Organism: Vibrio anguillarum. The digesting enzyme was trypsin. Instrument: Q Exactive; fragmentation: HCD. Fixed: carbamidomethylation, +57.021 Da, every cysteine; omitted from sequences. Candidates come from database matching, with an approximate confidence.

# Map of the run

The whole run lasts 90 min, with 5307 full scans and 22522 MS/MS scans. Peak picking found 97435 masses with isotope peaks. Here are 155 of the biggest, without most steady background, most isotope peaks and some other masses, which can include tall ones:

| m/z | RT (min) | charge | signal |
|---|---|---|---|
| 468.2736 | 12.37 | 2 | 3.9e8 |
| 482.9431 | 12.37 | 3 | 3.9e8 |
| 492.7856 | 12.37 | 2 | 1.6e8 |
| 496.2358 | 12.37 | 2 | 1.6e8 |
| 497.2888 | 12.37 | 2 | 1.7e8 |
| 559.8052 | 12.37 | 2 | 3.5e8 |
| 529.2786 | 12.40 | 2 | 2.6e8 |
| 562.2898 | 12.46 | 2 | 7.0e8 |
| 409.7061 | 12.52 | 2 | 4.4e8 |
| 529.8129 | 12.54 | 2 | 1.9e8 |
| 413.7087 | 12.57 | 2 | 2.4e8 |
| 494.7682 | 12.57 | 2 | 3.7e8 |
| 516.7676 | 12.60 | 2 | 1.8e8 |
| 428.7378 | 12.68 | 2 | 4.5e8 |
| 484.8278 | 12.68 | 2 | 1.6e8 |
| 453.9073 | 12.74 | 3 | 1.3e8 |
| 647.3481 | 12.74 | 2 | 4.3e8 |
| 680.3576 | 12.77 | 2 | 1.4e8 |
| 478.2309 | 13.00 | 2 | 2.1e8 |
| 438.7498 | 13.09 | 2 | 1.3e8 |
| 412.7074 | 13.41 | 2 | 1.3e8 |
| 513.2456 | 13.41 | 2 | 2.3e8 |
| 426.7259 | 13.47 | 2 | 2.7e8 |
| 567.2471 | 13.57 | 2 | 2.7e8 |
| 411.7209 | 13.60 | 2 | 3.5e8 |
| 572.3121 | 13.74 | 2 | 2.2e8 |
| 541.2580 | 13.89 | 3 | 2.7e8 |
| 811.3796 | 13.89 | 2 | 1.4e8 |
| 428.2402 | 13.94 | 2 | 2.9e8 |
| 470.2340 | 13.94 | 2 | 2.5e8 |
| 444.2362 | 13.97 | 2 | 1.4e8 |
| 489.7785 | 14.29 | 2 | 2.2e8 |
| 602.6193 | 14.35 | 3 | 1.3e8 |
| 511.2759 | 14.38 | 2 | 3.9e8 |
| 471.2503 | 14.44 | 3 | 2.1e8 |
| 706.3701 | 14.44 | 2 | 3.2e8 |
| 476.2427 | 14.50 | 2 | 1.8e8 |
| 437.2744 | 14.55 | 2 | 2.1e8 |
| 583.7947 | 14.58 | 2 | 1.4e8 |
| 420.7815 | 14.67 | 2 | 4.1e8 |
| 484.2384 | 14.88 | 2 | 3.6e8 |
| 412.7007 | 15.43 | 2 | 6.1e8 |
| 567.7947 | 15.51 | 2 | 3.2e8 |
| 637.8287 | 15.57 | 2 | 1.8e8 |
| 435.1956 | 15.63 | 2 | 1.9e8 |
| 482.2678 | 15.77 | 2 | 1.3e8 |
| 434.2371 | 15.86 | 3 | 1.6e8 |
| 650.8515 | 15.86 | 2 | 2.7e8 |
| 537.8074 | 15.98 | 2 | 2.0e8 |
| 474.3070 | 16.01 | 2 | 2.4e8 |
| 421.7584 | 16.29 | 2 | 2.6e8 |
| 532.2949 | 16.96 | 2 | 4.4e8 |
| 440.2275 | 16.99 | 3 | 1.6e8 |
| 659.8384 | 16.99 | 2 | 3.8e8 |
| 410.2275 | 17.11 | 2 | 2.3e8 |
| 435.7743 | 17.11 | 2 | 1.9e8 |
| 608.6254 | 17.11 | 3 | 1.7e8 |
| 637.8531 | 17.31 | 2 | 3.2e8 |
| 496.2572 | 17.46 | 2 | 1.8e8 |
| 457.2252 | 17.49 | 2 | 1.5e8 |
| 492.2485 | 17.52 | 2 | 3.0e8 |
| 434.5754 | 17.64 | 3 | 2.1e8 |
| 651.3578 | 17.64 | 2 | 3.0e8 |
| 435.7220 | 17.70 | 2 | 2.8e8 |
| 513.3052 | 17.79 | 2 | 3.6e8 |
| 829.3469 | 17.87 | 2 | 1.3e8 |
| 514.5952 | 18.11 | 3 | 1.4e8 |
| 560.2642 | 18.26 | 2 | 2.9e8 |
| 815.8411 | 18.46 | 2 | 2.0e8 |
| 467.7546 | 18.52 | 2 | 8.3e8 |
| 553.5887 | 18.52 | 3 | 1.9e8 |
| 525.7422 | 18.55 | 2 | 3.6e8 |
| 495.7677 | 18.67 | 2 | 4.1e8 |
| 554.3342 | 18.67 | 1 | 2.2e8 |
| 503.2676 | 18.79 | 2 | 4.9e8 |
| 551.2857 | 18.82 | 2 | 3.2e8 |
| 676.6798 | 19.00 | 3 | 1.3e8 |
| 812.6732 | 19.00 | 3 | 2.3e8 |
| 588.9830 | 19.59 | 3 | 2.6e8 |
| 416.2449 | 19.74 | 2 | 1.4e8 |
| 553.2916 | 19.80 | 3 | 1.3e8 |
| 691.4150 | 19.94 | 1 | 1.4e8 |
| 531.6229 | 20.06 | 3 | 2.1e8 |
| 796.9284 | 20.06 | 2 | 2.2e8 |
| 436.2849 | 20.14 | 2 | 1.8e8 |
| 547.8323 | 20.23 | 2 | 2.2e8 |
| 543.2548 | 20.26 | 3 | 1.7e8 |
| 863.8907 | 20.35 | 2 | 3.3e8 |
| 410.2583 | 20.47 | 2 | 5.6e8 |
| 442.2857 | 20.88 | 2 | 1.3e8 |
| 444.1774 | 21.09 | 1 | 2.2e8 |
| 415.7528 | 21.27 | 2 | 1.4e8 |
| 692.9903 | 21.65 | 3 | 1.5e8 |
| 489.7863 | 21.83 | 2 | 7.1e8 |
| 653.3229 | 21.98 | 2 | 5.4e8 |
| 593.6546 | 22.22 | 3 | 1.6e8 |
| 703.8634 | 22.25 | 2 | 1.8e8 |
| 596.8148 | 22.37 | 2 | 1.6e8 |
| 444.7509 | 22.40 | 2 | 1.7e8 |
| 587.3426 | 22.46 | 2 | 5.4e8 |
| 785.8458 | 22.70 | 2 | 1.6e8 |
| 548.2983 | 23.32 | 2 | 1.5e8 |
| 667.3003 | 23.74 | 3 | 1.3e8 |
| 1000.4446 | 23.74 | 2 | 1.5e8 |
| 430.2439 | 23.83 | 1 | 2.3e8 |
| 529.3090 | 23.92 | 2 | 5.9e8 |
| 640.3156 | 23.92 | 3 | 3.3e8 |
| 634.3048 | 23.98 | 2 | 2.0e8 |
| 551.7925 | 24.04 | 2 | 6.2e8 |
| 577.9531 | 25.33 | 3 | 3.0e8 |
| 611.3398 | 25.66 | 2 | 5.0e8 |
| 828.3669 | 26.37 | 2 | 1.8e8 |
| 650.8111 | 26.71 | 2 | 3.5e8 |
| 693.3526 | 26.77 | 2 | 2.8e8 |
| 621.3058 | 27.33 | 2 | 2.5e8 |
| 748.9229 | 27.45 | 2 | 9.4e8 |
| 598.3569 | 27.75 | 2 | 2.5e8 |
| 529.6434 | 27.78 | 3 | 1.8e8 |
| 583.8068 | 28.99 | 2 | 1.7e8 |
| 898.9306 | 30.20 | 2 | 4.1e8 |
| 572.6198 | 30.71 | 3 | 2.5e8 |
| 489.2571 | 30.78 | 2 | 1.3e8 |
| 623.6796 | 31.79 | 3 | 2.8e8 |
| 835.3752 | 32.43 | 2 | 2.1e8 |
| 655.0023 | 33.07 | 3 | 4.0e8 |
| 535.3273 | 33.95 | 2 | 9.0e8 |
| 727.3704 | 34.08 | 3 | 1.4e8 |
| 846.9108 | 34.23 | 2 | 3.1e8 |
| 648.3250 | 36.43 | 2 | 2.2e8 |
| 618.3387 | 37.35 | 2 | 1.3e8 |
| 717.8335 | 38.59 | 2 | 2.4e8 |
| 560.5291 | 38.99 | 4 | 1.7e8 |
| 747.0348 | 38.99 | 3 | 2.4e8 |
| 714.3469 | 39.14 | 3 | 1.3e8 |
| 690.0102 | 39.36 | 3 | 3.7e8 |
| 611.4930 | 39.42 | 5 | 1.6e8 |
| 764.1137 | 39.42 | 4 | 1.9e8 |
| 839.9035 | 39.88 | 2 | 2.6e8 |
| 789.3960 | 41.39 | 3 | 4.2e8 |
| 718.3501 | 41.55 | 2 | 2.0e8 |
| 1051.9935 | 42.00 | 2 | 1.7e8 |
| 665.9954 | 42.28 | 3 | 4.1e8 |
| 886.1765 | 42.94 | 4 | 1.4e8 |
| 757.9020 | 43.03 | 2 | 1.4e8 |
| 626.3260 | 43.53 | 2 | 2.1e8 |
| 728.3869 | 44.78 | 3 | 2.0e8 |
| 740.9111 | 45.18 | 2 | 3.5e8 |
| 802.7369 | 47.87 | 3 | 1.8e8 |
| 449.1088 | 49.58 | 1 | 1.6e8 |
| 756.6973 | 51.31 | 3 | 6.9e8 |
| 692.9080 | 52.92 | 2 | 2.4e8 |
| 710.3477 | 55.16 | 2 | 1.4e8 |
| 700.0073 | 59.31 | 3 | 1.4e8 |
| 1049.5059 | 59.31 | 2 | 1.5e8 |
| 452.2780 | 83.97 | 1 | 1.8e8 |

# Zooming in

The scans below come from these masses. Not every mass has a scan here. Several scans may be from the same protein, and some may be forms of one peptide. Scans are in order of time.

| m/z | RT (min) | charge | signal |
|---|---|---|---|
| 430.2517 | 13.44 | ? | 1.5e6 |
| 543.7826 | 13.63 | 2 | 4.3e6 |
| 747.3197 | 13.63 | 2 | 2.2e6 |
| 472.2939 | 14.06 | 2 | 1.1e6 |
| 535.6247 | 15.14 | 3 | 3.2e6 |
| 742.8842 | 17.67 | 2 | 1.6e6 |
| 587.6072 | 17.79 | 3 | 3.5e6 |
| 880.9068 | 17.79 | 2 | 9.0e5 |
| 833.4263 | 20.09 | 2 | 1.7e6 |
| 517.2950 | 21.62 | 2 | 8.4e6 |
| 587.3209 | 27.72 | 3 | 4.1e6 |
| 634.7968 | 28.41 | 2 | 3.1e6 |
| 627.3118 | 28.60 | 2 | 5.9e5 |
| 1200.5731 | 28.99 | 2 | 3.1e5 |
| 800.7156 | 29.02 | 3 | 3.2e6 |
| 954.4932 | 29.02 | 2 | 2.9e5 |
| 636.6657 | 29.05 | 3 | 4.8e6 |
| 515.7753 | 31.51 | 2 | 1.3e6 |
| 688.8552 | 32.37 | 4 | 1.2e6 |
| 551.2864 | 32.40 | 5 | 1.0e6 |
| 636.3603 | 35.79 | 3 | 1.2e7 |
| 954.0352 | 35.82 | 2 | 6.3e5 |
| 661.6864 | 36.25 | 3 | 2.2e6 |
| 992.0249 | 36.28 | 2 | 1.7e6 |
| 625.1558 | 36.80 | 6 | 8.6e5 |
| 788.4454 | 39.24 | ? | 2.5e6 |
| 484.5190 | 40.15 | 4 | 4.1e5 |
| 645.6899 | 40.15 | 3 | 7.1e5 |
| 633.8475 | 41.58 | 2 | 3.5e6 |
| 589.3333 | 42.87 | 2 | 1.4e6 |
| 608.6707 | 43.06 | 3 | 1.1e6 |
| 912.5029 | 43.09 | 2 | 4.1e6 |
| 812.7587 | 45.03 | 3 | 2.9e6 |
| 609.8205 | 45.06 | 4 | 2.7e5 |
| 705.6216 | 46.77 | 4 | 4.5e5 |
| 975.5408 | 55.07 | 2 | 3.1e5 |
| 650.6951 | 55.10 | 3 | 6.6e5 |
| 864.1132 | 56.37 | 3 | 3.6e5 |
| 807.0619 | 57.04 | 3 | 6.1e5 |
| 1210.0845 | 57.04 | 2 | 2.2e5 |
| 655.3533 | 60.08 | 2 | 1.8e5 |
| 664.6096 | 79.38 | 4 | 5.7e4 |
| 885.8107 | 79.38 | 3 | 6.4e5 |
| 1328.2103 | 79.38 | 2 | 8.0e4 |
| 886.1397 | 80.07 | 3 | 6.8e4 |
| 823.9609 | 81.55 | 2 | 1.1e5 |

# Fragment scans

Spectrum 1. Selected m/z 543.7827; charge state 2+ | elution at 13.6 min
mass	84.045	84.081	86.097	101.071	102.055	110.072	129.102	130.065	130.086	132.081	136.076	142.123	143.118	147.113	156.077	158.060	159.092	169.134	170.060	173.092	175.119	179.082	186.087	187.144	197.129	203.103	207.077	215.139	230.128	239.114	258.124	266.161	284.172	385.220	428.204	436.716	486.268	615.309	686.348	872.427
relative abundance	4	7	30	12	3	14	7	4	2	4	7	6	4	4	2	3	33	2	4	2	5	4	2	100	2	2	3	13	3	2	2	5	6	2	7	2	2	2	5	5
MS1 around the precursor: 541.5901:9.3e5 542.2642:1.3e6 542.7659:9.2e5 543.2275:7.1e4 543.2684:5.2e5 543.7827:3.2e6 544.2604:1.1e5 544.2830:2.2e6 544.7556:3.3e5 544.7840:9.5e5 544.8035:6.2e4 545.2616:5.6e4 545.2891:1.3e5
Possible sequences:
* TIWAETTHK [99%]
Assigned peaks:
  84.045 imm. E-H2O
  84.081 imm. K-NH3
  86.097 imm. L/I
  102.055 imm. E
  110.072 imm. H
  129.102 y1-H2O
  130.086 y1-NH3
  147.113 y1
  159.092 imm. W
  187.144 a2
  197.129 b2-H2O
  203.103 TT internal
  215.139 b2
  230.128 WA-CO internal
  239.114 TH internal
  258.124 WA internal
  266.161 y2-H2O
  284.172 y2
  385.220 y3
  428.204 y7-NH3²⁺
  436.716 y7²⁺
  486.268 y4
  615.309 y5
  686.348 y6
  872.427 y7

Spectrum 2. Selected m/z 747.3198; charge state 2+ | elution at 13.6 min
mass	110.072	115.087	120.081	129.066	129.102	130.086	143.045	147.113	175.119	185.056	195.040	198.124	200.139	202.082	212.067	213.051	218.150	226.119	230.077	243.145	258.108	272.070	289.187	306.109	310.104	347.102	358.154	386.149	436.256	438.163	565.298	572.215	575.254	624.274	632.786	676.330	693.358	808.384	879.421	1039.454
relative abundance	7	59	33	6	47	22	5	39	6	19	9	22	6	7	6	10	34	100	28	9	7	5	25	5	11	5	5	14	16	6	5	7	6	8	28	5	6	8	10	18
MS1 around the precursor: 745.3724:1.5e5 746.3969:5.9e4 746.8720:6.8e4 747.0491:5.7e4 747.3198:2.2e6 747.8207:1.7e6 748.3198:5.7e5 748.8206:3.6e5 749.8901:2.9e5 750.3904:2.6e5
Possible sequences:
* DNPQCADQEFAAK [99%]
Assigned peaks:
  120.081 imm. F
  129.102 y1-H2O
  130.086 y1-NH3
  147.113 y1
  198.124 PQ-CO internal
  200.139 y2-H2O
  202.082 a2
  212.067 b2-H2O
  213.051 b2-NH3
  218.150 y2
  226.119 PQ internal
  230.077 b2
  258.108 QE internal
  289.187 y3
  310.104 b3-NH3
  347.102 CAD internal
  386.149 PQC internal
  436.256 y4
  438.163 b4-NH3
  565.298 y5
  572.215 PQCAD internal
  575.254 y10-H2O²⁺
  624.274 y11-NH3²⁺
  632.786 y11²⁺
  676.330 y6-NH3
  693.358 y6
  808.384 y7
  879.421 y8
  1039.454 y9

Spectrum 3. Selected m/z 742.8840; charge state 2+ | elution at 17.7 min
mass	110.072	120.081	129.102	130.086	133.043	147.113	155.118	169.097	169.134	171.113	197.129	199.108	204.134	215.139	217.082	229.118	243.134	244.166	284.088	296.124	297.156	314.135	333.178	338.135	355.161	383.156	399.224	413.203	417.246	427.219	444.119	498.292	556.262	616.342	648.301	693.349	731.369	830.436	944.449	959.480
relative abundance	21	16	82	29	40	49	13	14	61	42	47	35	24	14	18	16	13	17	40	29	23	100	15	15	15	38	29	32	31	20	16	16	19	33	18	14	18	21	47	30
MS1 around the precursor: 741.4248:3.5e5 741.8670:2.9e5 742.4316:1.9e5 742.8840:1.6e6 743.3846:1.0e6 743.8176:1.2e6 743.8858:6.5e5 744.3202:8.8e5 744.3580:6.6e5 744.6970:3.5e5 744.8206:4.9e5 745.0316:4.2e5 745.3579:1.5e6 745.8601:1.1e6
Possible sequences:
* VPTDIEVDAQGNVK [99%]
Assigned peaks:
  129.102 y1-H2O
  130.086 y1-NH3
  147.113 y1
  169.134 a2
  197.129 b2
  296.124 PTD-H2O internal
  314.135 PTD internal
  413.203 b4
  417.246 y4
  427.219 PTDI internal
  556.262 PTDIE internal
  616.342 y6
  693.349 y13²⁺
  731.369 y7
  830.436 y8
  959.480 y9

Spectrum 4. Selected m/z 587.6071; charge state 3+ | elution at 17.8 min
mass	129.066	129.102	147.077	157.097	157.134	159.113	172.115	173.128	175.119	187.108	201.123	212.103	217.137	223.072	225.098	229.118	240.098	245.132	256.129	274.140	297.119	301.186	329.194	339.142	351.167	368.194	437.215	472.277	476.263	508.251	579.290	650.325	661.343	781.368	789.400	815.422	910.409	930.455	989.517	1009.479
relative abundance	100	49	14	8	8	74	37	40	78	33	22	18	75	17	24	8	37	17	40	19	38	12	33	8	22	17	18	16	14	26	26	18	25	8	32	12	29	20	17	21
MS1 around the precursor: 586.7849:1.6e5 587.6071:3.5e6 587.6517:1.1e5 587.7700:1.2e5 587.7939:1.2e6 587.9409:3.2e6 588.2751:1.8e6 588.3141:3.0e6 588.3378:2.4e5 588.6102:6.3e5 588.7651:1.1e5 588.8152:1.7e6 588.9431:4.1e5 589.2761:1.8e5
Possible sequences:
* EQGVNSHVEMAAAFDR [99%]
Assigned peaks:
  175.119 y1
  240.098 b2-H2O
  297.119 b3-H2O
  339.142 NSH internal
  437.215 y3
  508.251 y4
  579.290 y5
  650.325 y6
  781.368 y7
  910.409 y8
  1009.479 y9

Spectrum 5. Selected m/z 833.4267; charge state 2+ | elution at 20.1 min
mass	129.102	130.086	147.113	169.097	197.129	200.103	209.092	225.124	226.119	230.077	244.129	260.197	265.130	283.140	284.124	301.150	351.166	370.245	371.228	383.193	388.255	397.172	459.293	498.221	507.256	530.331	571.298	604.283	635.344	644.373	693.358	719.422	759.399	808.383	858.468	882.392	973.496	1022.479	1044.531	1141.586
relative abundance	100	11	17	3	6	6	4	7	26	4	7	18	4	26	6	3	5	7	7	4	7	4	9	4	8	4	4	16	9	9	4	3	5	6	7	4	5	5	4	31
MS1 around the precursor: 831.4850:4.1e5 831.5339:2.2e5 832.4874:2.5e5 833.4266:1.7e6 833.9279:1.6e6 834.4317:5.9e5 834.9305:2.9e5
Possible sequences:
* (pyro)-QLGDKPADVDNAAQLK [99%]
Assigned peaks:
  129.102 y1-H2O
  130.086 y1-NH3
  147.113 y1
  169.097 PA internal
  197.129 a2
  200.103 AQ internal
  225.124 b2
  230.077 DN internal
  244.129 DK internal
  260.197 y2
  284.124 PAD internal
  301.150 GDK internal
  370.245 y3-H2O
  371.228 y3-NH3
  383.193 PADV internal
  388.255 y3
  397.172 b4
  459.293 y4
  498.221 PADVD internal
  507.256 b5-H2O
  530.331 y5
  571.298 y11²⁺
  604.283 b12²⁺
  635.344 y12²⁺
  644.373 y6
  693.358 b7
  759.399 y7
  808.383 b8
  858.468 y8
  973.496 y9
  1022.479 b10
  1044.531 y10
  1141.586 y11

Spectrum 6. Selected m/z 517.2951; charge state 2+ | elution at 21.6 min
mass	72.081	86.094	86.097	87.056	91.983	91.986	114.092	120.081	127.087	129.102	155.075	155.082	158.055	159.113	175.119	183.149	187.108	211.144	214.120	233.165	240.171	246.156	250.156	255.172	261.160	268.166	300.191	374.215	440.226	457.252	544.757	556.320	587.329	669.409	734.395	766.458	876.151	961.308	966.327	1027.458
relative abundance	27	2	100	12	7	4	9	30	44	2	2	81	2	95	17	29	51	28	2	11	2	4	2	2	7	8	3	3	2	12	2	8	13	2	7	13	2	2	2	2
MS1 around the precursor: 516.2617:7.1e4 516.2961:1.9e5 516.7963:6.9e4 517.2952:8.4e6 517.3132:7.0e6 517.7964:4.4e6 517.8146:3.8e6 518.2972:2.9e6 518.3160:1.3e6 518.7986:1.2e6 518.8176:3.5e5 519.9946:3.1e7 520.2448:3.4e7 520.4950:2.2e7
Possible sequences:
* SVLFNVQAR [99%]
Assigned peaks:
  72.081 imm. V
  86.097 imm. L/I
  87.056 imm. N
  120.081 imm. F
  159.113 a2
  175.119 y1
  187.108 b2
  214.120 NV internal
  233.165 LF-CO internal
  246.156 y2
  261.160 LF internal
  300.191 b3
  374.215 y3
  587.329 y5
  734.395 y6

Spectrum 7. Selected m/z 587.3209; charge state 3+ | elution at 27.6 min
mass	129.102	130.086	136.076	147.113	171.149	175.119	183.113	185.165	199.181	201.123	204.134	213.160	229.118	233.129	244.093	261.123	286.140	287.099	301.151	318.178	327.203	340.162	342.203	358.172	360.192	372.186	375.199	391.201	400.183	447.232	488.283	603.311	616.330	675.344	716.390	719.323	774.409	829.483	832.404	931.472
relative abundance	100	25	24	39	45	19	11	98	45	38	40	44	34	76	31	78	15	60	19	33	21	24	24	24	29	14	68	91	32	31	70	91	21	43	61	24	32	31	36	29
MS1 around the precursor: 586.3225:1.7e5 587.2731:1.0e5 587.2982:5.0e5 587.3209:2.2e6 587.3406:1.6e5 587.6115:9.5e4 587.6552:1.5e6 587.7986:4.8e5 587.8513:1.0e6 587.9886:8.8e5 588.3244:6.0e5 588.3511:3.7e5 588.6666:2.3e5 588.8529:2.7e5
Possible sequences:
* TDKGETSLVLIDLGNGK [99%]
Assigned peaks:
  129.102 y1-H2O
  130.086 y1-NH3
  147.113 y1
  204.134 y2
  286.140 DLG internal
  301.151 y3-NH3
  318.178 y3
  342.203 LID internal
  358.172 y4-NH3
  375.199 y4
  400.183 DLGN internal
  488.283 y5
  603.311 y6
  716.390 y7
  719.323 b7
  829.483 y8
  832.404 b8
  931.472 b9

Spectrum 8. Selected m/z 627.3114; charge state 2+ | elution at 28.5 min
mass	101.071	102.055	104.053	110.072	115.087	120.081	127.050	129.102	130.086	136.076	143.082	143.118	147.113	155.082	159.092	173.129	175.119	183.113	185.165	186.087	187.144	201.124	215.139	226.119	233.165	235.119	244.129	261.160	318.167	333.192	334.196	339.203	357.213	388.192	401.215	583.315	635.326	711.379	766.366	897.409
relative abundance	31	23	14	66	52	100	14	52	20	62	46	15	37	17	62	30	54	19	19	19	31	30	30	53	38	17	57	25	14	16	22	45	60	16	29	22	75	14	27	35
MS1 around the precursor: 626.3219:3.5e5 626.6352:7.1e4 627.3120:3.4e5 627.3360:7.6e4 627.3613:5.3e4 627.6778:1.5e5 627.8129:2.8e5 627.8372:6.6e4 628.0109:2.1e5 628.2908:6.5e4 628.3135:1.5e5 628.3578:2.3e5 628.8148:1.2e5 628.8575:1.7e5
Possible sequences:
* (carb)-VTIMMPHPER [90%]
Assigned peaks:
  102.055 imm. E
  104.053 imm. M
  110.072 imm. H
  115.087 a1
  143.082 b1
  175.119 y1
  187.144 TI-CO internal
  215.139 TI internal
  226.119 b2-H2O
  235.119 PH internal
  244.129 b2
  318.167 y5²⁺
  339.203 b3-H2O
  357.213 b3
  401.215 y3
  635.326 y5
  766.366 y6
  897.409 y7

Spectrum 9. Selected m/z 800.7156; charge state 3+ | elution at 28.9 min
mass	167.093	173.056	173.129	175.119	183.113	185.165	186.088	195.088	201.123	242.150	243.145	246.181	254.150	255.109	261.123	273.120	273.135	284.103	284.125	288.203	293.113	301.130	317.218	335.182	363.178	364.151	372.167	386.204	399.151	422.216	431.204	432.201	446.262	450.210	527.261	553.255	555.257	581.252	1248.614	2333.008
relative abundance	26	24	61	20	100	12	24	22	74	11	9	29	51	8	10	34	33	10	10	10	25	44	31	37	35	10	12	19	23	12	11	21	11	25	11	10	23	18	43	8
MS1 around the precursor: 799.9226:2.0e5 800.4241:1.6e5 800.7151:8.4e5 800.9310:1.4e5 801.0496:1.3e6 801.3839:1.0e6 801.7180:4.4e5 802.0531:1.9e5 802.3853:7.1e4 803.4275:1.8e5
Possible sequences:
* LSANWMSPAGHPGEDAGLYEAVK [90%]
Assigned peaks:
  167.093 GH-CO internal
  173.129 a2
  183.113 b2-H2O
  186.088 AN internal
  195.088 GH internal
  201.123 b2
  242.150 AGL internal
  246.181 y2
  254.150 b3-H2O
  255.109 SAN-H2O internal
  273.120 SAN internal
  273.135 NW-CO internal
  284.125 PGE internal
  293.113 YE internal
  301.130 NW internal
  317.218 y3
  363.178 PAGH internal
  364.151 YEA internal
  372.167 ANW internal
  386.204 b4
  399.151 PGED internal
  446.262 y4
  555.257 b5-NH3
  1248.614 y12

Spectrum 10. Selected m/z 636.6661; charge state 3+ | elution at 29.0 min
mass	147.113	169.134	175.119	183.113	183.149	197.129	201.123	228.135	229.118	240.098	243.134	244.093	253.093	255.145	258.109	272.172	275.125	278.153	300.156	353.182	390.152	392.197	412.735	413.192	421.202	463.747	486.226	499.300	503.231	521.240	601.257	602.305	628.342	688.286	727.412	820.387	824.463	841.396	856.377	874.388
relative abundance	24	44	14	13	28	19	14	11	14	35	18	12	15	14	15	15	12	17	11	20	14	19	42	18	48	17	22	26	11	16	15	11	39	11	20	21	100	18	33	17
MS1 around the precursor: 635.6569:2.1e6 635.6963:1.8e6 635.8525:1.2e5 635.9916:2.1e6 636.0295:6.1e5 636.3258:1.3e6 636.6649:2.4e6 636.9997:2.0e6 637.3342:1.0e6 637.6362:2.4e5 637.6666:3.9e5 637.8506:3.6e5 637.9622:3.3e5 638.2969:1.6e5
Possible sequences:
* AGFHGMSVSPIPVENLPR [99%]
Assigned peaks:
  169.134 PV-CO internal
  175.119 y1
  197.129 PV internal
  201.123 VE-CO internal
  228.135 NL internal
  229.118 VE internal
  244.093 EN internal
  255.145 y2-NH3
  272.172 y2
  412.735 y7²⁺
  413.192 b4
  486.226 b10²⁺
  499.300 y4
  601.257 b6
  628.342 y5
  688.286 b7
  727.412 y6
  824.463 y7
  856.377 b9-H2O
  874.388 b9

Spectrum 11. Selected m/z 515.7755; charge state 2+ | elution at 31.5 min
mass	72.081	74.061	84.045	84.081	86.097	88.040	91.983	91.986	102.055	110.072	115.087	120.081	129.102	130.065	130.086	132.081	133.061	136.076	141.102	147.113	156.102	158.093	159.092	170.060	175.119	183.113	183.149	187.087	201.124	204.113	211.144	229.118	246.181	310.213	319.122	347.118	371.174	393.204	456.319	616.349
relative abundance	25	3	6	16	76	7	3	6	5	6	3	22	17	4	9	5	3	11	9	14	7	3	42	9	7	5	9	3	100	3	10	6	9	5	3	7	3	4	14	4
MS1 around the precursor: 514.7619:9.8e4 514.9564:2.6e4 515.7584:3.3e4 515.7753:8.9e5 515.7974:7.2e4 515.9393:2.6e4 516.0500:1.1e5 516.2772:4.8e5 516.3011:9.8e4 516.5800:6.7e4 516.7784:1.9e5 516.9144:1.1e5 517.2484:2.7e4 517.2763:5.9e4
Possible sequences:
* DIWCPIVK [80%]
* none of these [20%]
Assigned peaks:
  72.081 imm. V
  84.081 imm. K-NH3
  86.097 imm. L/I
  88.040 a1
  129.102 y1-H2O
  130.086 y1-NH3
  147.113 y1
  159.092 imm. W
  183.149 PI-CO internal
  201.124 a2
  211.144 PI internal
  229.118 b2
  246.181 y2
  310.213 PIV internal
  319.122 WC-CO internal
  347.118 WC internal
  371.174 CPI internal
  393.204 y6-NH3²⁺
  456.319 y4
  616.349 y5

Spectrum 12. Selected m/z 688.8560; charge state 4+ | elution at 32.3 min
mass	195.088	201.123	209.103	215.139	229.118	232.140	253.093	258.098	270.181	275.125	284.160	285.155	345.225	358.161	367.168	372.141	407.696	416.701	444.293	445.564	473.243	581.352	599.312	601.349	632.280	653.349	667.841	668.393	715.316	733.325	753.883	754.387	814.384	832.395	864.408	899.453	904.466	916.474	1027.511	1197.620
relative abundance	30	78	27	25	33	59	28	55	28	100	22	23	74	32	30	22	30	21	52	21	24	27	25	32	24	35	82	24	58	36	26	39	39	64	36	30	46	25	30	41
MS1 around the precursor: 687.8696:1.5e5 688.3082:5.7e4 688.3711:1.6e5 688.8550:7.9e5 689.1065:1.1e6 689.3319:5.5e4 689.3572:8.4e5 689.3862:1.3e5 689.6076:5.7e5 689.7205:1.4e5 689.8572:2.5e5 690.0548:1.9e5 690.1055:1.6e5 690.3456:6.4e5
Possible sequences:
* HHDLETVISTLTAHGLQACSHVIGR [99%]
Assigned peaks:
  195.088 HG internal
  201.123 TV internal
  209.103 AH internal
  215.139 TL internal
  229.118 DL internal
  232.140 y2
  253.093 HD internal
  270.181 VIG internal
  275.125 b2
  345.225 y3
  358.161 b6-H2O²⁺
  367.168 b6²⁺
  372.141 b3-H2O
  407.696 b7-H2O²⁺
  416.701 b7²⁺
  444.293 y4
  445.564 y12³⁺
  473.243 b8²⁺
  581.352 y5
  599.312 y11²⁺
  632.280 b5
  667.841 y12²⁺
  715.316 b6-H2O
  733.325 b6
  753.883 y14²⁺
  754.387 y14²⁺ isotope
  814.384 b7-H2O
  832.395 b7
  899.453 y8
  904.466 y17²⁺
  1027.511 y9
  1197.620 y11

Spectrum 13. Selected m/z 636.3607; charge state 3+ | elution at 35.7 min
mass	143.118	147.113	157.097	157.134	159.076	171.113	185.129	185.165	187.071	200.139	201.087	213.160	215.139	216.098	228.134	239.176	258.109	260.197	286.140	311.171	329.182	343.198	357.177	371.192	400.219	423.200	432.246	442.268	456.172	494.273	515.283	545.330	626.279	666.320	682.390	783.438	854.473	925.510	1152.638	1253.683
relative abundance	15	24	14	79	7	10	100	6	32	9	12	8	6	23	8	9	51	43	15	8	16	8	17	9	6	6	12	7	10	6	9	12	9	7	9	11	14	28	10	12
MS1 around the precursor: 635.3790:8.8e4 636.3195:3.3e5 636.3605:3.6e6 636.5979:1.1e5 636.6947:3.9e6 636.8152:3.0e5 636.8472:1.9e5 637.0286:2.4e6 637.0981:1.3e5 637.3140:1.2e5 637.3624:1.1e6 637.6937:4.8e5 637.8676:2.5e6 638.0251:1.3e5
Possible sequences:
* LAVGEAITNIAATHIGDIK [99%]
Assigned peaks:
  143.118 AV-CO internal
  147.113 y1
  157.097 VG internal
  157.134 a2
  159.076 GE-CO internal
  171.113 AV internal
  185.129 b2
  187.071 GE internal
  200.139 NI-CO internal
  201.087 EA internal
  215.139 IT internal
  216.098 TN internal
  228.134 NI internal
  258.109 GEA internal
  260.197 y2
  286.140 VGE internal
  311.171 ITN-H2O internal
  329.182 ITN internal
  357.177 AVGE internal
  371.192 GEAI internal
  400.219 AITN internal
  423.200 HIGD internal
  432.246 y4
  442.268 ITNI internal
  545.330 y5
  682.390 y6
  783.438 y7
  854.473 y8
  925.510 y9
  1152.638 y11
  1253.683 y12

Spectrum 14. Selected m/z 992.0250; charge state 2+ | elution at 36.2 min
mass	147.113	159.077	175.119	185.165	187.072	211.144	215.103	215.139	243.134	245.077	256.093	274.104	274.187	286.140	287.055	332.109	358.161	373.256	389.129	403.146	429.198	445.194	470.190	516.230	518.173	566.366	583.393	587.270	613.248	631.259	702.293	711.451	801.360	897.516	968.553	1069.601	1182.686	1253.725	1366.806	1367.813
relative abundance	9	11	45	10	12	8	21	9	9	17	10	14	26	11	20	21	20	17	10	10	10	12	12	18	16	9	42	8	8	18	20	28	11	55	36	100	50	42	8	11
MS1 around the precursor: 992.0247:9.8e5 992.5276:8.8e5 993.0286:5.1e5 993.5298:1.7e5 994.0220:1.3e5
Possible sequences:
* VDASDELAITAGEQPIVVR [99%]
Assigned peaks:
  159.077 AS internal
  175.119 y1
  187.072 DA internal
  211.144 PI internal
  215.103 b2
  215.139 IT internal
  243.134 EL internal
  245.077 DE internal
  256.093 DAS-H2O internal
  274.104 DAS internal
  274.187 y2
  286.140 b3
  332.109 SDE internal
  358.161 DEL internal
  373.256 y3
  389.129 DASD internal
  403.146 ASDE internal
  429.198 DELA internal
  445.194 SDEL internal
  470.190 b5-H2O
  566.366 y5-NH3
  583.393 y5
  711.451 y6
  801.360 b8
  897.516 y8
  968.553 y9
  1069.601 y10
  1182.686 y11
  1253.725 y12
  1366.806 y13
  1367.813 y13 isotope

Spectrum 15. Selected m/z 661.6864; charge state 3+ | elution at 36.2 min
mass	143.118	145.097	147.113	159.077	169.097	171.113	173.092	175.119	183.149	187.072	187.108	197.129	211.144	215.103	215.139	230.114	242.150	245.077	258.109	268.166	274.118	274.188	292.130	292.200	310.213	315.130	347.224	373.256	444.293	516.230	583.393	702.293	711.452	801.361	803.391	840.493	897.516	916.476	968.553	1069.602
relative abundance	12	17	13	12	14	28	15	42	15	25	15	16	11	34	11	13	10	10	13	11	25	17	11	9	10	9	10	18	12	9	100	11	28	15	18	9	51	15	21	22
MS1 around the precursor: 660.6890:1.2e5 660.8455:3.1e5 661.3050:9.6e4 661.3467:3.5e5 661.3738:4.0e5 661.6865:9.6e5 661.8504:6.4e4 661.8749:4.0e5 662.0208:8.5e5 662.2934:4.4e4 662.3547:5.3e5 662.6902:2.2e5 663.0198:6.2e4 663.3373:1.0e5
Same neutral mass as scan 14, at another charge and at about the same time. Recurring here: that scan's y1, y2, y3, y5, y6, y8, y9 and y10.
Possible sequences:
* VDASDELAITAGEQPIVVR [99%]
Assigned peaks:
  145.097 TA-CO internal
  159.077 AS internal
  173.092 TA internal
  175.119 y1
  183.149 PI-CO internal
  187.072 DA internal
  187.108 a2
  197.129 IT-H2O internal
  211.144 PI internal
  215.103 b2
  215.139 IT internal
  230.114 TAG internal
  245.077 DE internal
  258.109 EQ internal
  274.188 y2
  292.200 y5²⁺
  310.213 PIV internal
  315.130 GEQ internal
  373.256 y3
  583.393 y5
  711.452 y6
  801.361 b8
  840.493 y7
  897.516 y8
  968.553 y9
  1069.602 y10

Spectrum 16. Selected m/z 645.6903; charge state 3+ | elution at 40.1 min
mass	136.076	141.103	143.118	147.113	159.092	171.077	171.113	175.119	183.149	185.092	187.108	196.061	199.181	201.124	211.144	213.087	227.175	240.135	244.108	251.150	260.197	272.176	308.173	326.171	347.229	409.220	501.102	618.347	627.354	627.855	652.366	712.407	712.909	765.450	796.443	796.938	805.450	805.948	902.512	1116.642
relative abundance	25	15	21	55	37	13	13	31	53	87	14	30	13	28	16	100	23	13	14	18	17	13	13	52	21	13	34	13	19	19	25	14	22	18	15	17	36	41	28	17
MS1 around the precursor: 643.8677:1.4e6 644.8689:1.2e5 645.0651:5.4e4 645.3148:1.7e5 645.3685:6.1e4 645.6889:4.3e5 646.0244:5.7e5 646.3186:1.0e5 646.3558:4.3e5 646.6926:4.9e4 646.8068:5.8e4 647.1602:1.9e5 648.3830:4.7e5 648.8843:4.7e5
Possible sequences:
* DPIWGLHTIHLGTFSLK [99%]
Assigned peaks:
  143.118 GL-CO internal
  147.113 y1
  159.092 imm. W
  171.113 GL internal
  183.149 PI-CO internal
  185.092 a2
  201.124 SL internal
  211.144 PI internal
  213.087 b2
  244.108 WG internal
  251.150 LH internal
  260.197 y2
  308.173 GLH internal
  326.171 b3
  347.229 y3
  409.220 GLHT internal
  618.347 y11-H2O²⁺
  627.354 y11²⁺
  627.855 y11²⁺ isotope
  652.366 y6
  712.407 y13²⁺
  712.909 y13²⁺ isotope
  765.450 y7
  796.443 y14-H2O²⁺
  796.938 y14-NH3²⁺
  805.450 y14²⁺
  805.948 y14²⁺ isotope
  902.512 y8
  1116.642 y10

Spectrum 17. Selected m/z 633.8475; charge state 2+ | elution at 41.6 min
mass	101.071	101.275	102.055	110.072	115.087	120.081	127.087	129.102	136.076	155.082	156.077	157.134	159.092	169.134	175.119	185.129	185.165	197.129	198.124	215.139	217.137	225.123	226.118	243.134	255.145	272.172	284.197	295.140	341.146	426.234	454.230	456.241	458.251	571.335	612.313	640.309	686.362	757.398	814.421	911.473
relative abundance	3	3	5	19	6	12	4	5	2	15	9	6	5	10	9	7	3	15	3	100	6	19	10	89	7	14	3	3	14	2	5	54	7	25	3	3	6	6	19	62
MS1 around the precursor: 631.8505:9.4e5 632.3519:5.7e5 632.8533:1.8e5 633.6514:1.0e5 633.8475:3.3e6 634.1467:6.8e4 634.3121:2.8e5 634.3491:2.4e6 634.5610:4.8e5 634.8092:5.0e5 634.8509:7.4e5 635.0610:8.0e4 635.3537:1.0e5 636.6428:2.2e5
Possible sequences:
* ELIPGADLWPR [99%]
Assigned peaks:
  102.055 a1
  127.087 PG-CO internal
  155.082 PG internal
  159.092 imm. W
  175.119 y1
  215.139 a2
  225.123 b2-H2O
  226.118 PGA internal
  243.134 b2
  255.145 y2-NH3
  272.172 y2
  341.146 PGAD internal
  454.230 PGADL internal
  456.241 y8²⁺
  458.251 y3
  571.335 y4
  640.309 PGADLW internal
  686.362 y5
  757.398 y6
  814.421 y7
  911.473 y8

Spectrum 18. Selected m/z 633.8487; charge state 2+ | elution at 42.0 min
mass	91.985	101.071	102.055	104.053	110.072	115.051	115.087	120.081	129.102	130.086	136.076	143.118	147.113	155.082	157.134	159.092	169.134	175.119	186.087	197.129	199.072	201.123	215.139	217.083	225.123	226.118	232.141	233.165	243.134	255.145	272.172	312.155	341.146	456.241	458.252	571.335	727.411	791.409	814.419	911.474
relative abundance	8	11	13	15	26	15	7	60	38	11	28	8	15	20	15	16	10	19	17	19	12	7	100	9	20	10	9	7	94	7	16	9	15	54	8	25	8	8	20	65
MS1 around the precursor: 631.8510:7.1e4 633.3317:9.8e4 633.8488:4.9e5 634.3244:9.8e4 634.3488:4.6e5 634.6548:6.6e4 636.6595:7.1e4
Same precursor as scan 17 and at about the same time. Shared peaks include scan 17's b2, y1, y2, y3, y4, y7, y8 and y8²⁺.
Possible sequences:
* ELIPGADLWPR [99%]
Assigned peaks:
  102.055 a1
  155.082 PG internal
  159.092 imm. W
  175.119 y1
  215.139 a2
  225.123 b2-H2O
  226.118 PGA internal
  243.134 b2
  255.145 y2-NH3
  272.172 y2
  341.146 PGAD internal
  456.241 y8²⁺
  458.252 y3
  571.335 y4
  814.419 y7
  911.474 y8

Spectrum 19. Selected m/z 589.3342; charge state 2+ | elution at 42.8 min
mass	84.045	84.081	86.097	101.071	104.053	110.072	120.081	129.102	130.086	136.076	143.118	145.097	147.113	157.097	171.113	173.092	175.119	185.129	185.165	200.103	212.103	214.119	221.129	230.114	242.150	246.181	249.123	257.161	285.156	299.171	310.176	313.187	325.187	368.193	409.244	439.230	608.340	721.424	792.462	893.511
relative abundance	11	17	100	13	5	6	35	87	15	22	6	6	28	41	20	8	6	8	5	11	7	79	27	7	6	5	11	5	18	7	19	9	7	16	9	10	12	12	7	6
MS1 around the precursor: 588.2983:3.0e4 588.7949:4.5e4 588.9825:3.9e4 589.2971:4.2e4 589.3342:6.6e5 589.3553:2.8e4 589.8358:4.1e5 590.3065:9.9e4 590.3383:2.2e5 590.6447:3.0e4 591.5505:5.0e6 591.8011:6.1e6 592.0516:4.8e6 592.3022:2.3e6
Possible sequences:
* (carb)-LGATALAQVYK [90%]
Assigned peaks:
  84.045 imm. Q-NH3
  84.081 imm. K-NH3
  86.097 imm. L/I
  101.071 imm. Q
  129.102 a1
  130.086 y1-NH3
  136.076 imm. Y
  145.097 AT-CO internal
  147.113 y1
  157.097 b1
  173.092 AT internal
  185.129 AL internal
  200.103 AQ internal
  212.103 GAT-H2O internal
  214.119 b2
  230.114 GAT internal
  257.161 a3
  285.156 b3
  299.171 AQV internal
  310.176 y2
  313.187 LAQ internal
  368.193 b4-H2O
  409.244 y3
  439.230 b5-H2O
  608.340 y5
  721.424 y6
  792.462 y7
  893.511 y8

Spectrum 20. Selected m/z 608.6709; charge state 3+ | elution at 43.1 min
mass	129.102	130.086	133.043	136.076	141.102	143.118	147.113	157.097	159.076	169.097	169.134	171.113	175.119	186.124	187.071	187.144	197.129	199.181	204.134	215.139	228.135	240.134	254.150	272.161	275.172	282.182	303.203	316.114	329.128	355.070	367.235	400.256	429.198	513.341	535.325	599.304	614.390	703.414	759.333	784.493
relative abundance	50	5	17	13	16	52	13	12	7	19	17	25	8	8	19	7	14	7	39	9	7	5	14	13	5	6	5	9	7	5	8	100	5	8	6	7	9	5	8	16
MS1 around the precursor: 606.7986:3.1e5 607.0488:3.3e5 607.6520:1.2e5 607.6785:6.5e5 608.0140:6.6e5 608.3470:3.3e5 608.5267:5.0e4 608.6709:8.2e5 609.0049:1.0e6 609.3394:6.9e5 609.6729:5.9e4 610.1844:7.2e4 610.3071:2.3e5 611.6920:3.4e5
Possible sequences:
* AVGEELCPALGLTIPVGK [99%]
Assigned peaks:
  129.102 y1-H2O
  130.086 y1-NH3
  133.043 imm. C(cam)
  141.102 PA-CO internal
  143.118 a2
  147.113 y1
  157.097 VG internal
  159.076 GE-CO internal
  169.097 PA internal
  169.134 PV-CO internal
  171.113 b2
  186.124 y2-H2O
  187.071 GE internal
  187.144 LT-CO internal
  197.129 PV internal
  204.134 y2
  215.139 LT internal
  228.135 b3
  254.150 PVG internal
  272.161 GLT internal
  282.182 PAL internal
  303.203 y3
  316.114 GEE internal
  329.128 CPA internal
  367.235 IPVG internal
  400.256 y4
  429.198 GEEL internal
  513.341 y5
  599.304 b6
  614.390 y6
  759.333 b7
  784.493 y8

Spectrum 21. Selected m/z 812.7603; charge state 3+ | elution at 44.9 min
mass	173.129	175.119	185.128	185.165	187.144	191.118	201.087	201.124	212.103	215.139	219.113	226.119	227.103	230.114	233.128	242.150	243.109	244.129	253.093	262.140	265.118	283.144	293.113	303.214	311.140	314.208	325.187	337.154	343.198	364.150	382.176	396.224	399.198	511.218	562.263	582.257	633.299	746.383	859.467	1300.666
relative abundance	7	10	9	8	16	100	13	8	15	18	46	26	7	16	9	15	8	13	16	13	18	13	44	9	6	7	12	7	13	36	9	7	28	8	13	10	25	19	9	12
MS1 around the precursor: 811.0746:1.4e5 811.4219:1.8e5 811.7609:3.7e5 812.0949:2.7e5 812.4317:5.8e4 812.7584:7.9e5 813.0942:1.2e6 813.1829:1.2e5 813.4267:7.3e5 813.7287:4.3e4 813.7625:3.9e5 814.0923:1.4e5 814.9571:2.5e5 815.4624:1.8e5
Possible sequences:
* AFYEAIQTLVANQQIIAYHDK [99%]
Assigned peaks:
  185.128 AI internal
  187.144 TL-CO internal
  191.118 a2
  201.087 EA internal
  212.103 QT-H2O internal
  215.139 TL internal
  219.113 b2
  230.114 QT internal
  242.150 IQ internal
  243.109 NQ internal
  244.129 y2-H2O
  253.093 HD internal
  262.140 y2
  265.118 YE-CO internal
  283.144 FY-CO internal
  293.113 YE internal
  311.140 FY internal
  314.208 TLV internal
  325.187 IQT-H2O internal
  343.198 IQT internal
  364.150 YEA internal
  382.176 b3
  399.198 y3
  511.218 b4
  562.263 y4
  582.257 b5
  633.299 y5
  746.383 y6
  859.467 y7
  1300.666 y11

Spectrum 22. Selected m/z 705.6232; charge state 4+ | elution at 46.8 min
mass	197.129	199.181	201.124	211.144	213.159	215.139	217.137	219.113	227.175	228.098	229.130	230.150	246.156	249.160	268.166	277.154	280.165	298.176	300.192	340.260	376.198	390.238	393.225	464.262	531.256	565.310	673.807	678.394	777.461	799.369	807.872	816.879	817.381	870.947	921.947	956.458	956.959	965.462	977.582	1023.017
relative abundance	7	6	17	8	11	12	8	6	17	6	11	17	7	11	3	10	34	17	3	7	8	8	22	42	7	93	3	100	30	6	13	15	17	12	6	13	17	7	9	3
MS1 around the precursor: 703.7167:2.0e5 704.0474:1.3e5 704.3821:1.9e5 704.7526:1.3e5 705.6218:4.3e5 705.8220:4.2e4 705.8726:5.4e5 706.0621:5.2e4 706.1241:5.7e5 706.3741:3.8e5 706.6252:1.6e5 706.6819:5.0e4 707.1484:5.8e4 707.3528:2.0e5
Possible sequences:
* TKWDENGEQKEVTSPLSLVITAFAR [90%]
Assigned peaks:
  197.129 IT-H2O internal
  201.124 VT internal
  211.144 PL internal
  213.159 LV internal
  215.139 IT internal
  219.113 AF internal
  229.130 y2-NH3
  230.150 b2
  246.156 y2
  280.165 SPL-H2O internal
  298.176 SPL internal
  300.192 SLV internal
  376.198 y3-NH3
  393.225 y3
  464.262 y4
  531.256 b4
  565.310 y5
  678.394 y6
  777.461 y7
  807.872 b14-H2O²⁺
  816.879 b14²⁺
  817.381 b14²⁺ isotope
  921.947 b16²⁺
  956.458 b17-H2O²⁺
  956.959 b17-NH3²⁺
  965.462 b17²⁺
  977.582 y9

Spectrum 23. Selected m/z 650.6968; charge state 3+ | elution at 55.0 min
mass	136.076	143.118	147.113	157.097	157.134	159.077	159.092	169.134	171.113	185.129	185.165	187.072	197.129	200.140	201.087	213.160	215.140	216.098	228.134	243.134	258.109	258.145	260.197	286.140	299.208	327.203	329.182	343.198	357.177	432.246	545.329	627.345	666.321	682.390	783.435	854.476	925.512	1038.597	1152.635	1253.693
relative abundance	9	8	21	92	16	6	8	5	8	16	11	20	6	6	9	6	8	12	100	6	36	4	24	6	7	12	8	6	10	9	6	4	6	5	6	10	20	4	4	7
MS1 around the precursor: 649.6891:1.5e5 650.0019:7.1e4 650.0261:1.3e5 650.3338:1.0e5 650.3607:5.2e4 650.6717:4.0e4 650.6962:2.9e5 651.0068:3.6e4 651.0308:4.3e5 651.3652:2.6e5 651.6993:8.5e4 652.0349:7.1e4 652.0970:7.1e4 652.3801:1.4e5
Against scan 13, this peptide measures about 43.01 Da heavier. The peaks in common include scan 13's y4, y5, y6, y7, y8, y9, y11 and y12. Shifted by that mass: scan 13's b2 to 228.134.
Possible sequences:
* (carb)-LAVGEAITNIAATHIGDIK [90%]
Assigned peaks:
  143.118 AV-CO internal
  147.113 y1
  157.097 b1
  157.134 AI-CO internal
  159.077 GE-CO internal
  171.113 AV internal
  185.129 AI internal
  187.072 GE internal
  197.129 IT-H2O internal
  200.140 a2
  201.087 EA internal
  215.140 IT internal
  216.098 TN internal
  228.134 b2
  258.109 GEA internal
  260.197 y2
  286.140 VGE internal
  299.208 a3
  327.203 b3
  329.182 ITN internal
  357.177 AVGE internal
  432.246 y4
  545.329 y5
  627.345 y12²⁺
  682.390 y6
  783.435 y7
  854.476 y8
  925.512 y9
  1038.597 y10
  1152.635 y11
  1253.693 y12

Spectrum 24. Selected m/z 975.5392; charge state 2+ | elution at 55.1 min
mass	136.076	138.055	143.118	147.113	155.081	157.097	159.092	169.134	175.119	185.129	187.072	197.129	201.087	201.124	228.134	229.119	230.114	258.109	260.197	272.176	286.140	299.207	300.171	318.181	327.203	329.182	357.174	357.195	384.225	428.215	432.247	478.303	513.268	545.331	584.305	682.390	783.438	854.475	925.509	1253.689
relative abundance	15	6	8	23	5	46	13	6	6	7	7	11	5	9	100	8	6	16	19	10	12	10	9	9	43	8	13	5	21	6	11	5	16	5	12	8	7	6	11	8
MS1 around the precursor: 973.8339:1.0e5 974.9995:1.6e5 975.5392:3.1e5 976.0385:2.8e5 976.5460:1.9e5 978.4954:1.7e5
Same neutral mass as scan 23, at another charge and at about the same time. Shared peaks include scan 23's y2, y4, y5, y6, y7, y8, y9 and y12.
Possible sequences:
* (carb)-LAVGEAITNIAATHIGDIK [90%]
Assigned peaks:
  147.113 y1
  157.097 b1
  185.129 AI internal
  187.072 GE internal
  201.087 EA internal
  201.124 DI-CO internal
  228.134 b2
  229.119 DI internal
  258.109 GEA internal
  260.197 y2
  286.140 VGE internal
  299.207 a3
  327.203 b3
  329.182 ITN internal
  384.225 b4
  432.247 y4
  513.268 b5
  545.331 y5
  584.305 b6
  682.390 y6
  783.438 y7
  854.475 y8
  925.509 y9
  1253.689 y12

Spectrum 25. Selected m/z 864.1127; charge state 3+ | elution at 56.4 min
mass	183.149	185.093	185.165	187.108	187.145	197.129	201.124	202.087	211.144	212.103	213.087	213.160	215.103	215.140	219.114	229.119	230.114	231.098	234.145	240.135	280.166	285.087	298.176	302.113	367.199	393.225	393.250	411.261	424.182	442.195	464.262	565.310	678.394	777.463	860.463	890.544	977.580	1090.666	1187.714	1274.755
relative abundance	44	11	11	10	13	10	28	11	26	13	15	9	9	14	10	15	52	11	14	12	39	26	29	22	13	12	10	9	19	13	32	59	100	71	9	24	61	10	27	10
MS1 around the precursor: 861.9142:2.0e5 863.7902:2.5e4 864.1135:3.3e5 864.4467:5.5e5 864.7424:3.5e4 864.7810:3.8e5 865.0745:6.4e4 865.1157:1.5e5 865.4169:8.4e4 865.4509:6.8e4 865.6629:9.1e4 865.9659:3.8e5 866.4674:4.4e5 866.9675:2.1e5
Against scan 22, this peptide measures about 229.15 Da lighter. The peaks in common include scan 22's y3, y4, y5, y6, y7 and y9. Moved by the same mass: that scan's b4 to 302.113 (b2 here).
Possible sequences:
* WDENGEQKEVTSPLSLVITAFAR [99%]
Assigned peaks:
  183.149 PL-CO internal
  185.093 SP internal
  185.165 LV-CO internal
  187.145 IT-CO internal
  197.129 IT-H2O internal
  201.124 VT internal
  211.144 PL internal
  213.160 LV internal
  215.140 IT internal
  219.114 AF internal
  229.119 EV internal
  280.166 SPL-H2O internal
  298.176 SPL internal
  302.113 b2
  393.225 y3
  411.261 PLSL internal
  464.262 y4
  565.310 y5
  678.394 y6
  777.463 y7
  890.544 y8
  977.580 y9
  1090.666 y10
  1187.714 y11
  1274.755 y12

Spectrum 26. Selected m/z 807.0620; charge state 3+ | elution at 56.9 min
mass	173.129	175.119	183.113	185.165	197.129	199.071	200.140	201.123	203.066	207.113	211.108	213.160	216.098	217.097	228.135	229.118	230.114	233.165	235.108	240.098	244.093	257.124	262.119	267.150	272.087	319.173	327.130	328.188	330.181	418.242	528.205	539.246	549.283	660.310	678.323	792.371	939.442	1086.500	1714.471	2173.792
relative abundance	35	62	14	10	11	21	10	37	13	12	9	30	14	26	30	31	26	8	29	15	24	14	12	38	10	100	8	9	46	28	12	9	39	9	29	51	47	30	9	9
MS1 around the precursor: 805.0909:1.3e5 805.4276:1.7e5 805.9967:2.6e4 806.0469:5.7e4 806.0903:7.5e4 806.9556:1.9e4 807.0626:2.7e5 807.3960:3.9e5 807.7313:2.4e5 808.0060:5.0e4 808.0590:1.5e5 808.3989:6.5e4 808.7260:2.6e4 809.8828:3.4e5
Possible sequences:
* FSLVEVQQSDSLFFNEMVGSR [90%]
Assigned peaks:
  173.129 SL-CO internal
  175.119 y1
  183.113 SL-H2O internal
  185.165 LV-CO internal
  200.140 VQ-CO internal
  201.123 SL internal
  203.066 SD internal
  207.113 a2
  211.108 VE-H2O internal
  213.160 LV internal
  216.098 QS internal
  217.097 b2-H2O
  228.135 VQ internal
  229.118 VE internal
  235.108 b2
  244.093 NE internal
  257.124 QQ internal
  262.119 FN internal
  319.173 y3
  328.188 VEV internal
  330.181 b3-H2O
  418.242 y4
  549.283 y5
  660.310 y6-H2O
  678.323 y6
  792.371 y7
  939.442 y8
  1086.500 y9

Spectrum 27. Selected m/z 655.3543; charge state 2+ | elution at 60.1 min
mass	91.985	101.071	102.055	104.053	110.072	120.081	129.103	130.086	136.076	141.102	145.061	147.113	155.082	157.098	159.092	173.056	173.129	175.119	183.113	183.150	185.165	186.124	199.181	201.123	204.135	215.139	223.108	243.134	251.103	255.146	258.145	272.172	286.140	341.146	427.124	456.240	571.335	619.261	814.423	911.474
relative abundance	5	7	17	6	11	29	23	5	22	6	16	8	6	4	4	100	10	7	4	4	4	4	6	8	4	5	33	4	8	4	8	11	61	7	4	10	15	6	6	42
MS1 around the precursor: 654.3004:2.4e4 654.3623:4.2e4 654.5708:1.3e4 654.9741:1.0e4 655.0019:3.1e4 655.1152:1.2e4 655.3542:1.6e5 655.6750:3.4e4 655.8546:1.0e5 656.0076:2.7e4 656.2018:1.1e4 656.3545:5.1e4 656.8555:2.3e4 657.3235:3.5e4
Compared with scan 18, this peptide measures about 43.01 Da heavier. Recurring here: scan 18's y1, y2, y4, y7, y8 and y8²⁺. Moved by the same mass: scan 18's b2 to 286.140.
Possible sequences:
* (carb)-ELIPGADLWPR [90%]
Assigned peaks:
  102.055 imm. E
  145.061 a1
  155.082 PG internal
  159.092 imm. W
  173.056 b1
  175.119 y1
  255.146 y2-NH3
  258.145 a2
  272.172 y2
  286.140 b2
  341.146 PGAD internal
  456.240 y8²⁺
  571.335 y4
  814.423 y7
  911.474 y8

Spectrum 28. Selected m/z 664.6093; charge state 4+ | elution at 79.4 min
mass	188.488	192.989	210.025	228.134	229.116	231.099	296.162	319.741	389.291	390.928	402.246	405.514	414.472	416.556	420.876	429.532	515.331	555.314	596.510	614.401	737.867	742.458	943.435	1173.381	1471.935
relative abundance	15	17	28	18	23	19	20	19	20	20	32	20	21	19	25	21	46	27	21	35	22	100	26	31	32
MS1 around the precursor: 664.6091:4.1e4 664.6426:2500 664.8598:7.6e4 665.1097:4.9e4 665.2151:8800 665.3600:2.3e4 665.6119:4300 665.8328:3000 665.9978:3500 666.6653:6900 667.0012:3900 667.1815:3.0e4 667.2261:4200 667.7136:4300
Possible sequences:
* ADIAALGDDALAALFNEELGAVIQVR [60%]
* none of these [40%]
Assigned peaks:
  228.134 GAV internal
  402.246 y3
  515.331 y4
  555.314 b6
  614.401 y5
  742.458 y7

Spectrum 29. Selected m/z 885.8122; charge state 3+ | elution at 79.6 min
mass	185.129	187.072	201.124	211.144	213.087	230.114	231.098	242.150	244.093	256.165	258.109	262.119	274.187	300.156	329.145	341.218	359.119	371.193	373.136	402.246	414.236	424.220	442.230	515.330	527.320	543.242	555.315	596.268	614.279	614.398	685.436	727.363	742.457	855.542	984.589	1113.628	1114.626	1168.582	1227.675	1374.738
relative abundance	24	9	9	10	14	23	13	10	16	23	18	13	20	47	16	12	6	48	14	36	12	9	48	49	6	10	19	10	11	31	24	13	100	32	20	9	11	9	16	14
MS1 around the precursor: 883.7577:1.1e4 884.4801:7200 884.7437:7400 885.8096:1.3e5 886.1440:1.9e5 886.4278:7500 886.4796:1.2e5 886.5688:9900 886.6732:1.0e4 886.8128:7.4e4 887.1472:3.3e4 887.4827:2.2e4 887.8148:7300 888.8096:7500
Possible sequences:
* ADIAALGDDALAALFNEELGAVIQVR [90%]
Assigned peaks:
  185.129 IA internal
  187.072 b2
  242.150 IQ internal
  244.093 NE internal
  256.165 IAA internal
  262.119 FN internal
  274.187 y2
  300.156 b3
  341.218 VIQ internal
  359.119 GDDA internal
  371.193 b4
  373.136 NEE internal
  402.246 y3
  414.236 a5
  424.220 b5-H2O
  442.230 b5
  515.330 y4
  527.320 a6
  555.315 b6
  614.398 y5
  685.436 y6
  727.363 b8
  742.457 y7
  855.542 y8
  984.589 y9
  1113.628 y10
  1114.626 y10 isotope
  1168.582 b13
  1227.675 y11
  1374.738 y12

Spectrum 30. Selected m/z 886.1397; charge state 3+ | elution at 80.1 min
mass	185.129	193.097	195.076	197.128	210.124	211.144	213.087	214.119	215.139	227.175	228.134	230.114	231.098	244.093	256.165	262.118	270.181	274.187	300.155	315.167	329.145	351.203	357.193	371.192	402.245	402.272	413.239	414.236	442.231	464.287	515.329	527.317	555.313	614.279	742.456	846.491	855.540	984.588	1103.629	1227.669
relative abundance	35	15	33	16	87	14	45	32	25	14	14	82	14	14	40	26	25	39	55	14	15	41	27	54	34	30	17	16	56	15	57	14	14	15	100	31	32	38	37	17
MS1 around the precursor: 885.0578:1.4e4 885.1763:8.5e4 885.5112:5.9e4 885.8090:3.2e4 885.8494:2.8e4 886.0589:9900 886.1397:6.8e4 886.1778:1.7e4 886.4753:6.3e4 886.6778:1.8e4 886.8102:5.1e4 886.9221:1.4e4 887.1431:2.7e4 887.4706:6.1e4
Possible sequences:
* ADIAALGDDALAALFNEELGAVIQVR as its M+1 isotope [90%]
Assigned peaks:
  228.134 GAV internal
  256.165 IAA internal
  274.187 y2
  300.155 b3
  371.192 b4
  402.245 y3
  414.236 a5
  442.231 b5
  515.329 y4
  527.317 a6
  555.313 b6
  742.456 y7
  855.540 y8
  984.588 y9
  1227.669 y11

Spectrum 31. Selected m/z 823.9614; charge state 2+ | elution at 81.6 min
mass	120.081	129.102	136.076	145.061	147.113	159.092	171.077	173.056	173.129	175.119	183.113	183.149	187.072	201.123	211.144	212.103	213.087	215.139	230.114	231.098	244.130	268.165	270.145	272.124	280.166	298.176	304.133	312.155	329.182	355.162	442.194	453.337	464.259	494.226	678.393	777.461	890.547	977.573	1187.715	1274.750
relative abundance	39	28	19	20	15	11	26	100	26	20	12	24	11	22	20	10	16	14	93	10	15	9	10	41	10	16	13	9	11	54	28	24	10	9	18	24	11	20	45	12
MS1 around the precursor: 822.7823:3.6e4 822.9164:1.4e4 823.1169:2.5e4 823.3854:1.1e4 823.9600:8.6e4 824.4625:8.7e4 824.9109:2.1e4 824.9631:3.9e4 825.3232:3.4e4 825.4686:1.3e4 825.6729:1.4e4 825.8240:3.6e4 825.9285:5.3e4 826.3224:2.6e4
Relative to scan 25, this peptide measures about 943.41 Da lighter. Shared peaks include that scan's y4, y6, y7, y8, y9, y11 and y12.
Possible sequences:
* (carb)-EVTSPLSLVITAFAR [90%]
Assigned peaks:
  120.081 imm. F
  145.061 a1
  173.056 b1
  173.129 VT-CO internal
  175.119 y1
  183.113 VT-H2O internal
  183.149 PL-CO internal
  201.123 VT internal
  211.144 PL internal
  215.139 IT internal
  244.130 a2
  272.124 b2
  280.166 SPL-H2O internal
  298.176 SPL internal
  355.162 b3-H2O
  442.194 b4-H2O
  464.259 y4
  678.393 y6
  777.461 y7
  890.547 y8
  977.573 y9
  1187.715 y11
  1274.750 y12

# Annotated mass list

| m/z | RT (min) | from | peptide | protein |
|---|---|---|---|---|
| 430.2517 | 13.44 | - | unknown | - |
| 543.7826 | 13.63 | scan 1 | TIWAETTHK | purL |
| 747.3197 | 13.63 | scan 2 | DNPQCADQEFAAK | purL |
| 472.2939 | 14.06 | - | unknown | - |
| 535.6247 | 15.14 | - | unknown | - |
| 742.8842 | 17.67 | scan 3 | VPTDIEVDAQGNVK | Uncharacterized protein (A0AAW4ALV8) |
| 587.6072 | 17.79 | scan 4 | EQGVNSHVEMAAAFDR | purL |
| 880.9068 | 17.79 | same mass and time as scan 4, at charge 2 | EQGVNSHVEMAAAFDR | purL |
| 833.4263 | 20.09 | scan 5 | (pyro)-QLGDKPADVDNAAQLK | purL |
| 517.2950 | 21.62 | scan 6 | SVLFNVQAR | purL |
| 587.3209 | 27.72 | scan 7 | TDKGETSLVLIDLGNGK | purL |
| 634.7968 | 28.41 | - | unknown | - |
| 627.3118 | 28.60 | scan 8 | (carb)-VTIMMPHPER | purL |
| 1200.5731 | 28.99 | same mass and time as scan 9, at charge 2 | LSANWMSPAGHPGEDAGLYEAVK | purL |
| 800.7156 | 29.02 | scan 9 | LSANWMSPAGHPGEDAGLYEAVK | purL |
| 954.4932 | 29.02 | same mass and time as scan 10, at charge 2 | AGFHGMSVSPIPVENLPR | Uncharacterized protein (A0AAW4ALV8) |
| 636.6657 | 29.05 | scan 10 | AGFHGMSVSPIPVENLPR | Uncharacterized protein (A0AAW4ALV8) |
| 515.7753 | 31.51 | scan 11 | DIWCPIVK (uncertain) | Uncharacterized protein (A0AAW4ALV8), if the peptide is right |
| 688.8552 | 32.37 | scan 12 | HHDLETVISTLTAHGLQACSHVIGR | purL |
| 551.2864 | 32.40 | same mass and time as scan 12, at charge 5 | HHDLETVISTLTAHGLQACSHVIGR | purL |
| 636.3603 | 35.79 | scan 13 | LAVGEAITNIAATHIGDIK | purL |
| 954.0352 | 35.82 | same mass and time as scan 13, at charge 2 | LAVGEAITNIAATHIGDIK | purL |
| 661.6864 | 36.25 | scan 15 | VDASDELAITAGEQPIVVR | purL |
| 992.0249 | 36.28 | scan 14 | VDASDELAITAGEQPIVVR | purL |
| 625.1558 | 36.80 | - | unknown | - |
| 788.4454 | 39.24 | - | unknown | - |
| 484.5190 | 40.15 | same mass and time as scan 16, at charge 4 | DPIWGLHTIHLGTFSLK | Uncharacterized protein (A0AAW4ALV8) |
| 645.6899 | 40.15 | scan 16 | DPIWGLHTIHLGTFSLK | Uncharacterized protein (A0AAW4ALV8) |
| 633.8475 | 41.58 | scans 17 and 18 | ELIPGADLWPR | purL |
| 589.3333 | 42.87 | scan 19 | (carb)-LGATALAQVYK | purL |
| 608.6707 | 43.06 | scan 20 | AVGEELCPALGLTIPVGK | purL |
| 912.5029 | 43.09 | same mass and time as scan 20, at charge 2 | AVGEELCPALGLTIPVGK | purL |
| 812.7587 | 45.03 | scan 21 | AFYEAIQTLVANQQIIAYHDK | purL |
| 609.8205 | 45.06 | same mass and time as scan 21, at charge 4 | AFYEAIQTLVANQQIIAYHDK | purL |
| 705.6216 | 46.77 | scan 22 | TKWDENGEQKEVTSPLSLVITAFAR | purL |
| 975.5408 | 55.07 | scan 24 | (carb)-LAVGEAITNIAATHIGDIK | purL |
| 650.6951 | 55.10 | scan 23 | (carb)-LAVGEAITNIAATHIGDIK | purL |
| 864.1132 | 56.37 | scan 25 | WDENGEQKEVTSPLSLVITAFAR | purL |
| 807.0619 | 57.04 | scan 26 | FSLVEVQQSDSLFFNEMVGSR | purL |
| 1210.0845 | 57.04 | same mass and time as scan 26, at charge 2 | FSLVEVQQSDSLFFNEMVGSR | purL |
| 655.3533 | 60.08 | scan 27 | (carb)-ELIPGADLWPR | purL |
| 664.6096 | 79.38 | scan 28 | ADIAALGDDALAALFNEELGAVIQVR (uncertain) | purL, if the peptide is right |
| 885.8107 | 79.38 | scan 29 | ADIAALGDDALAALFNEELGAVIQVR | purL |
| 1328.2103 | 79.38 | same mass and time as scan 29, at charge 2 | ADIAALGDDALAALFNEELGAVIQVR | purL |
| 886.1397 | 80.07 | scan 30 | ADIAALGDDALAALFNEELGAVIQVR as its M+1 isotope | purL |
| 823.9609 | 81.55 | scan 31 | (carb)-EVTSPLSLVITAFAR | purL |

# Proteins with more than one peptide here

- Scans 1, 2, 4, 5, 6, 7, 8, 9, 12, 13, 14, 15, 17, 18, 19, 20, 21, 22, 23, 24, 25, 26, 27, 29, 30 and 31: 20 peptides of Phosphoribosylformylglycinamidine synthase (purL, A0AAW4AUM6). These scans cover residues 715-733, 737-777, 784-808, 822-838, 841-888, 910-979, 986-994, 1000-1012, 1050-1065, 1112-1120, 1149-1159, 1172-1192 and 1257-1266 of its 1298 residues. Scan 28 may belong here too.
- Scans 3, 10 and 16: 3 peptides of Uncharacterized protein (EAY07_09205, A0AAW4ALV8). These scans cover residues 29-60 and 73-89 of its 137 residues. Scan 11 may belong here too.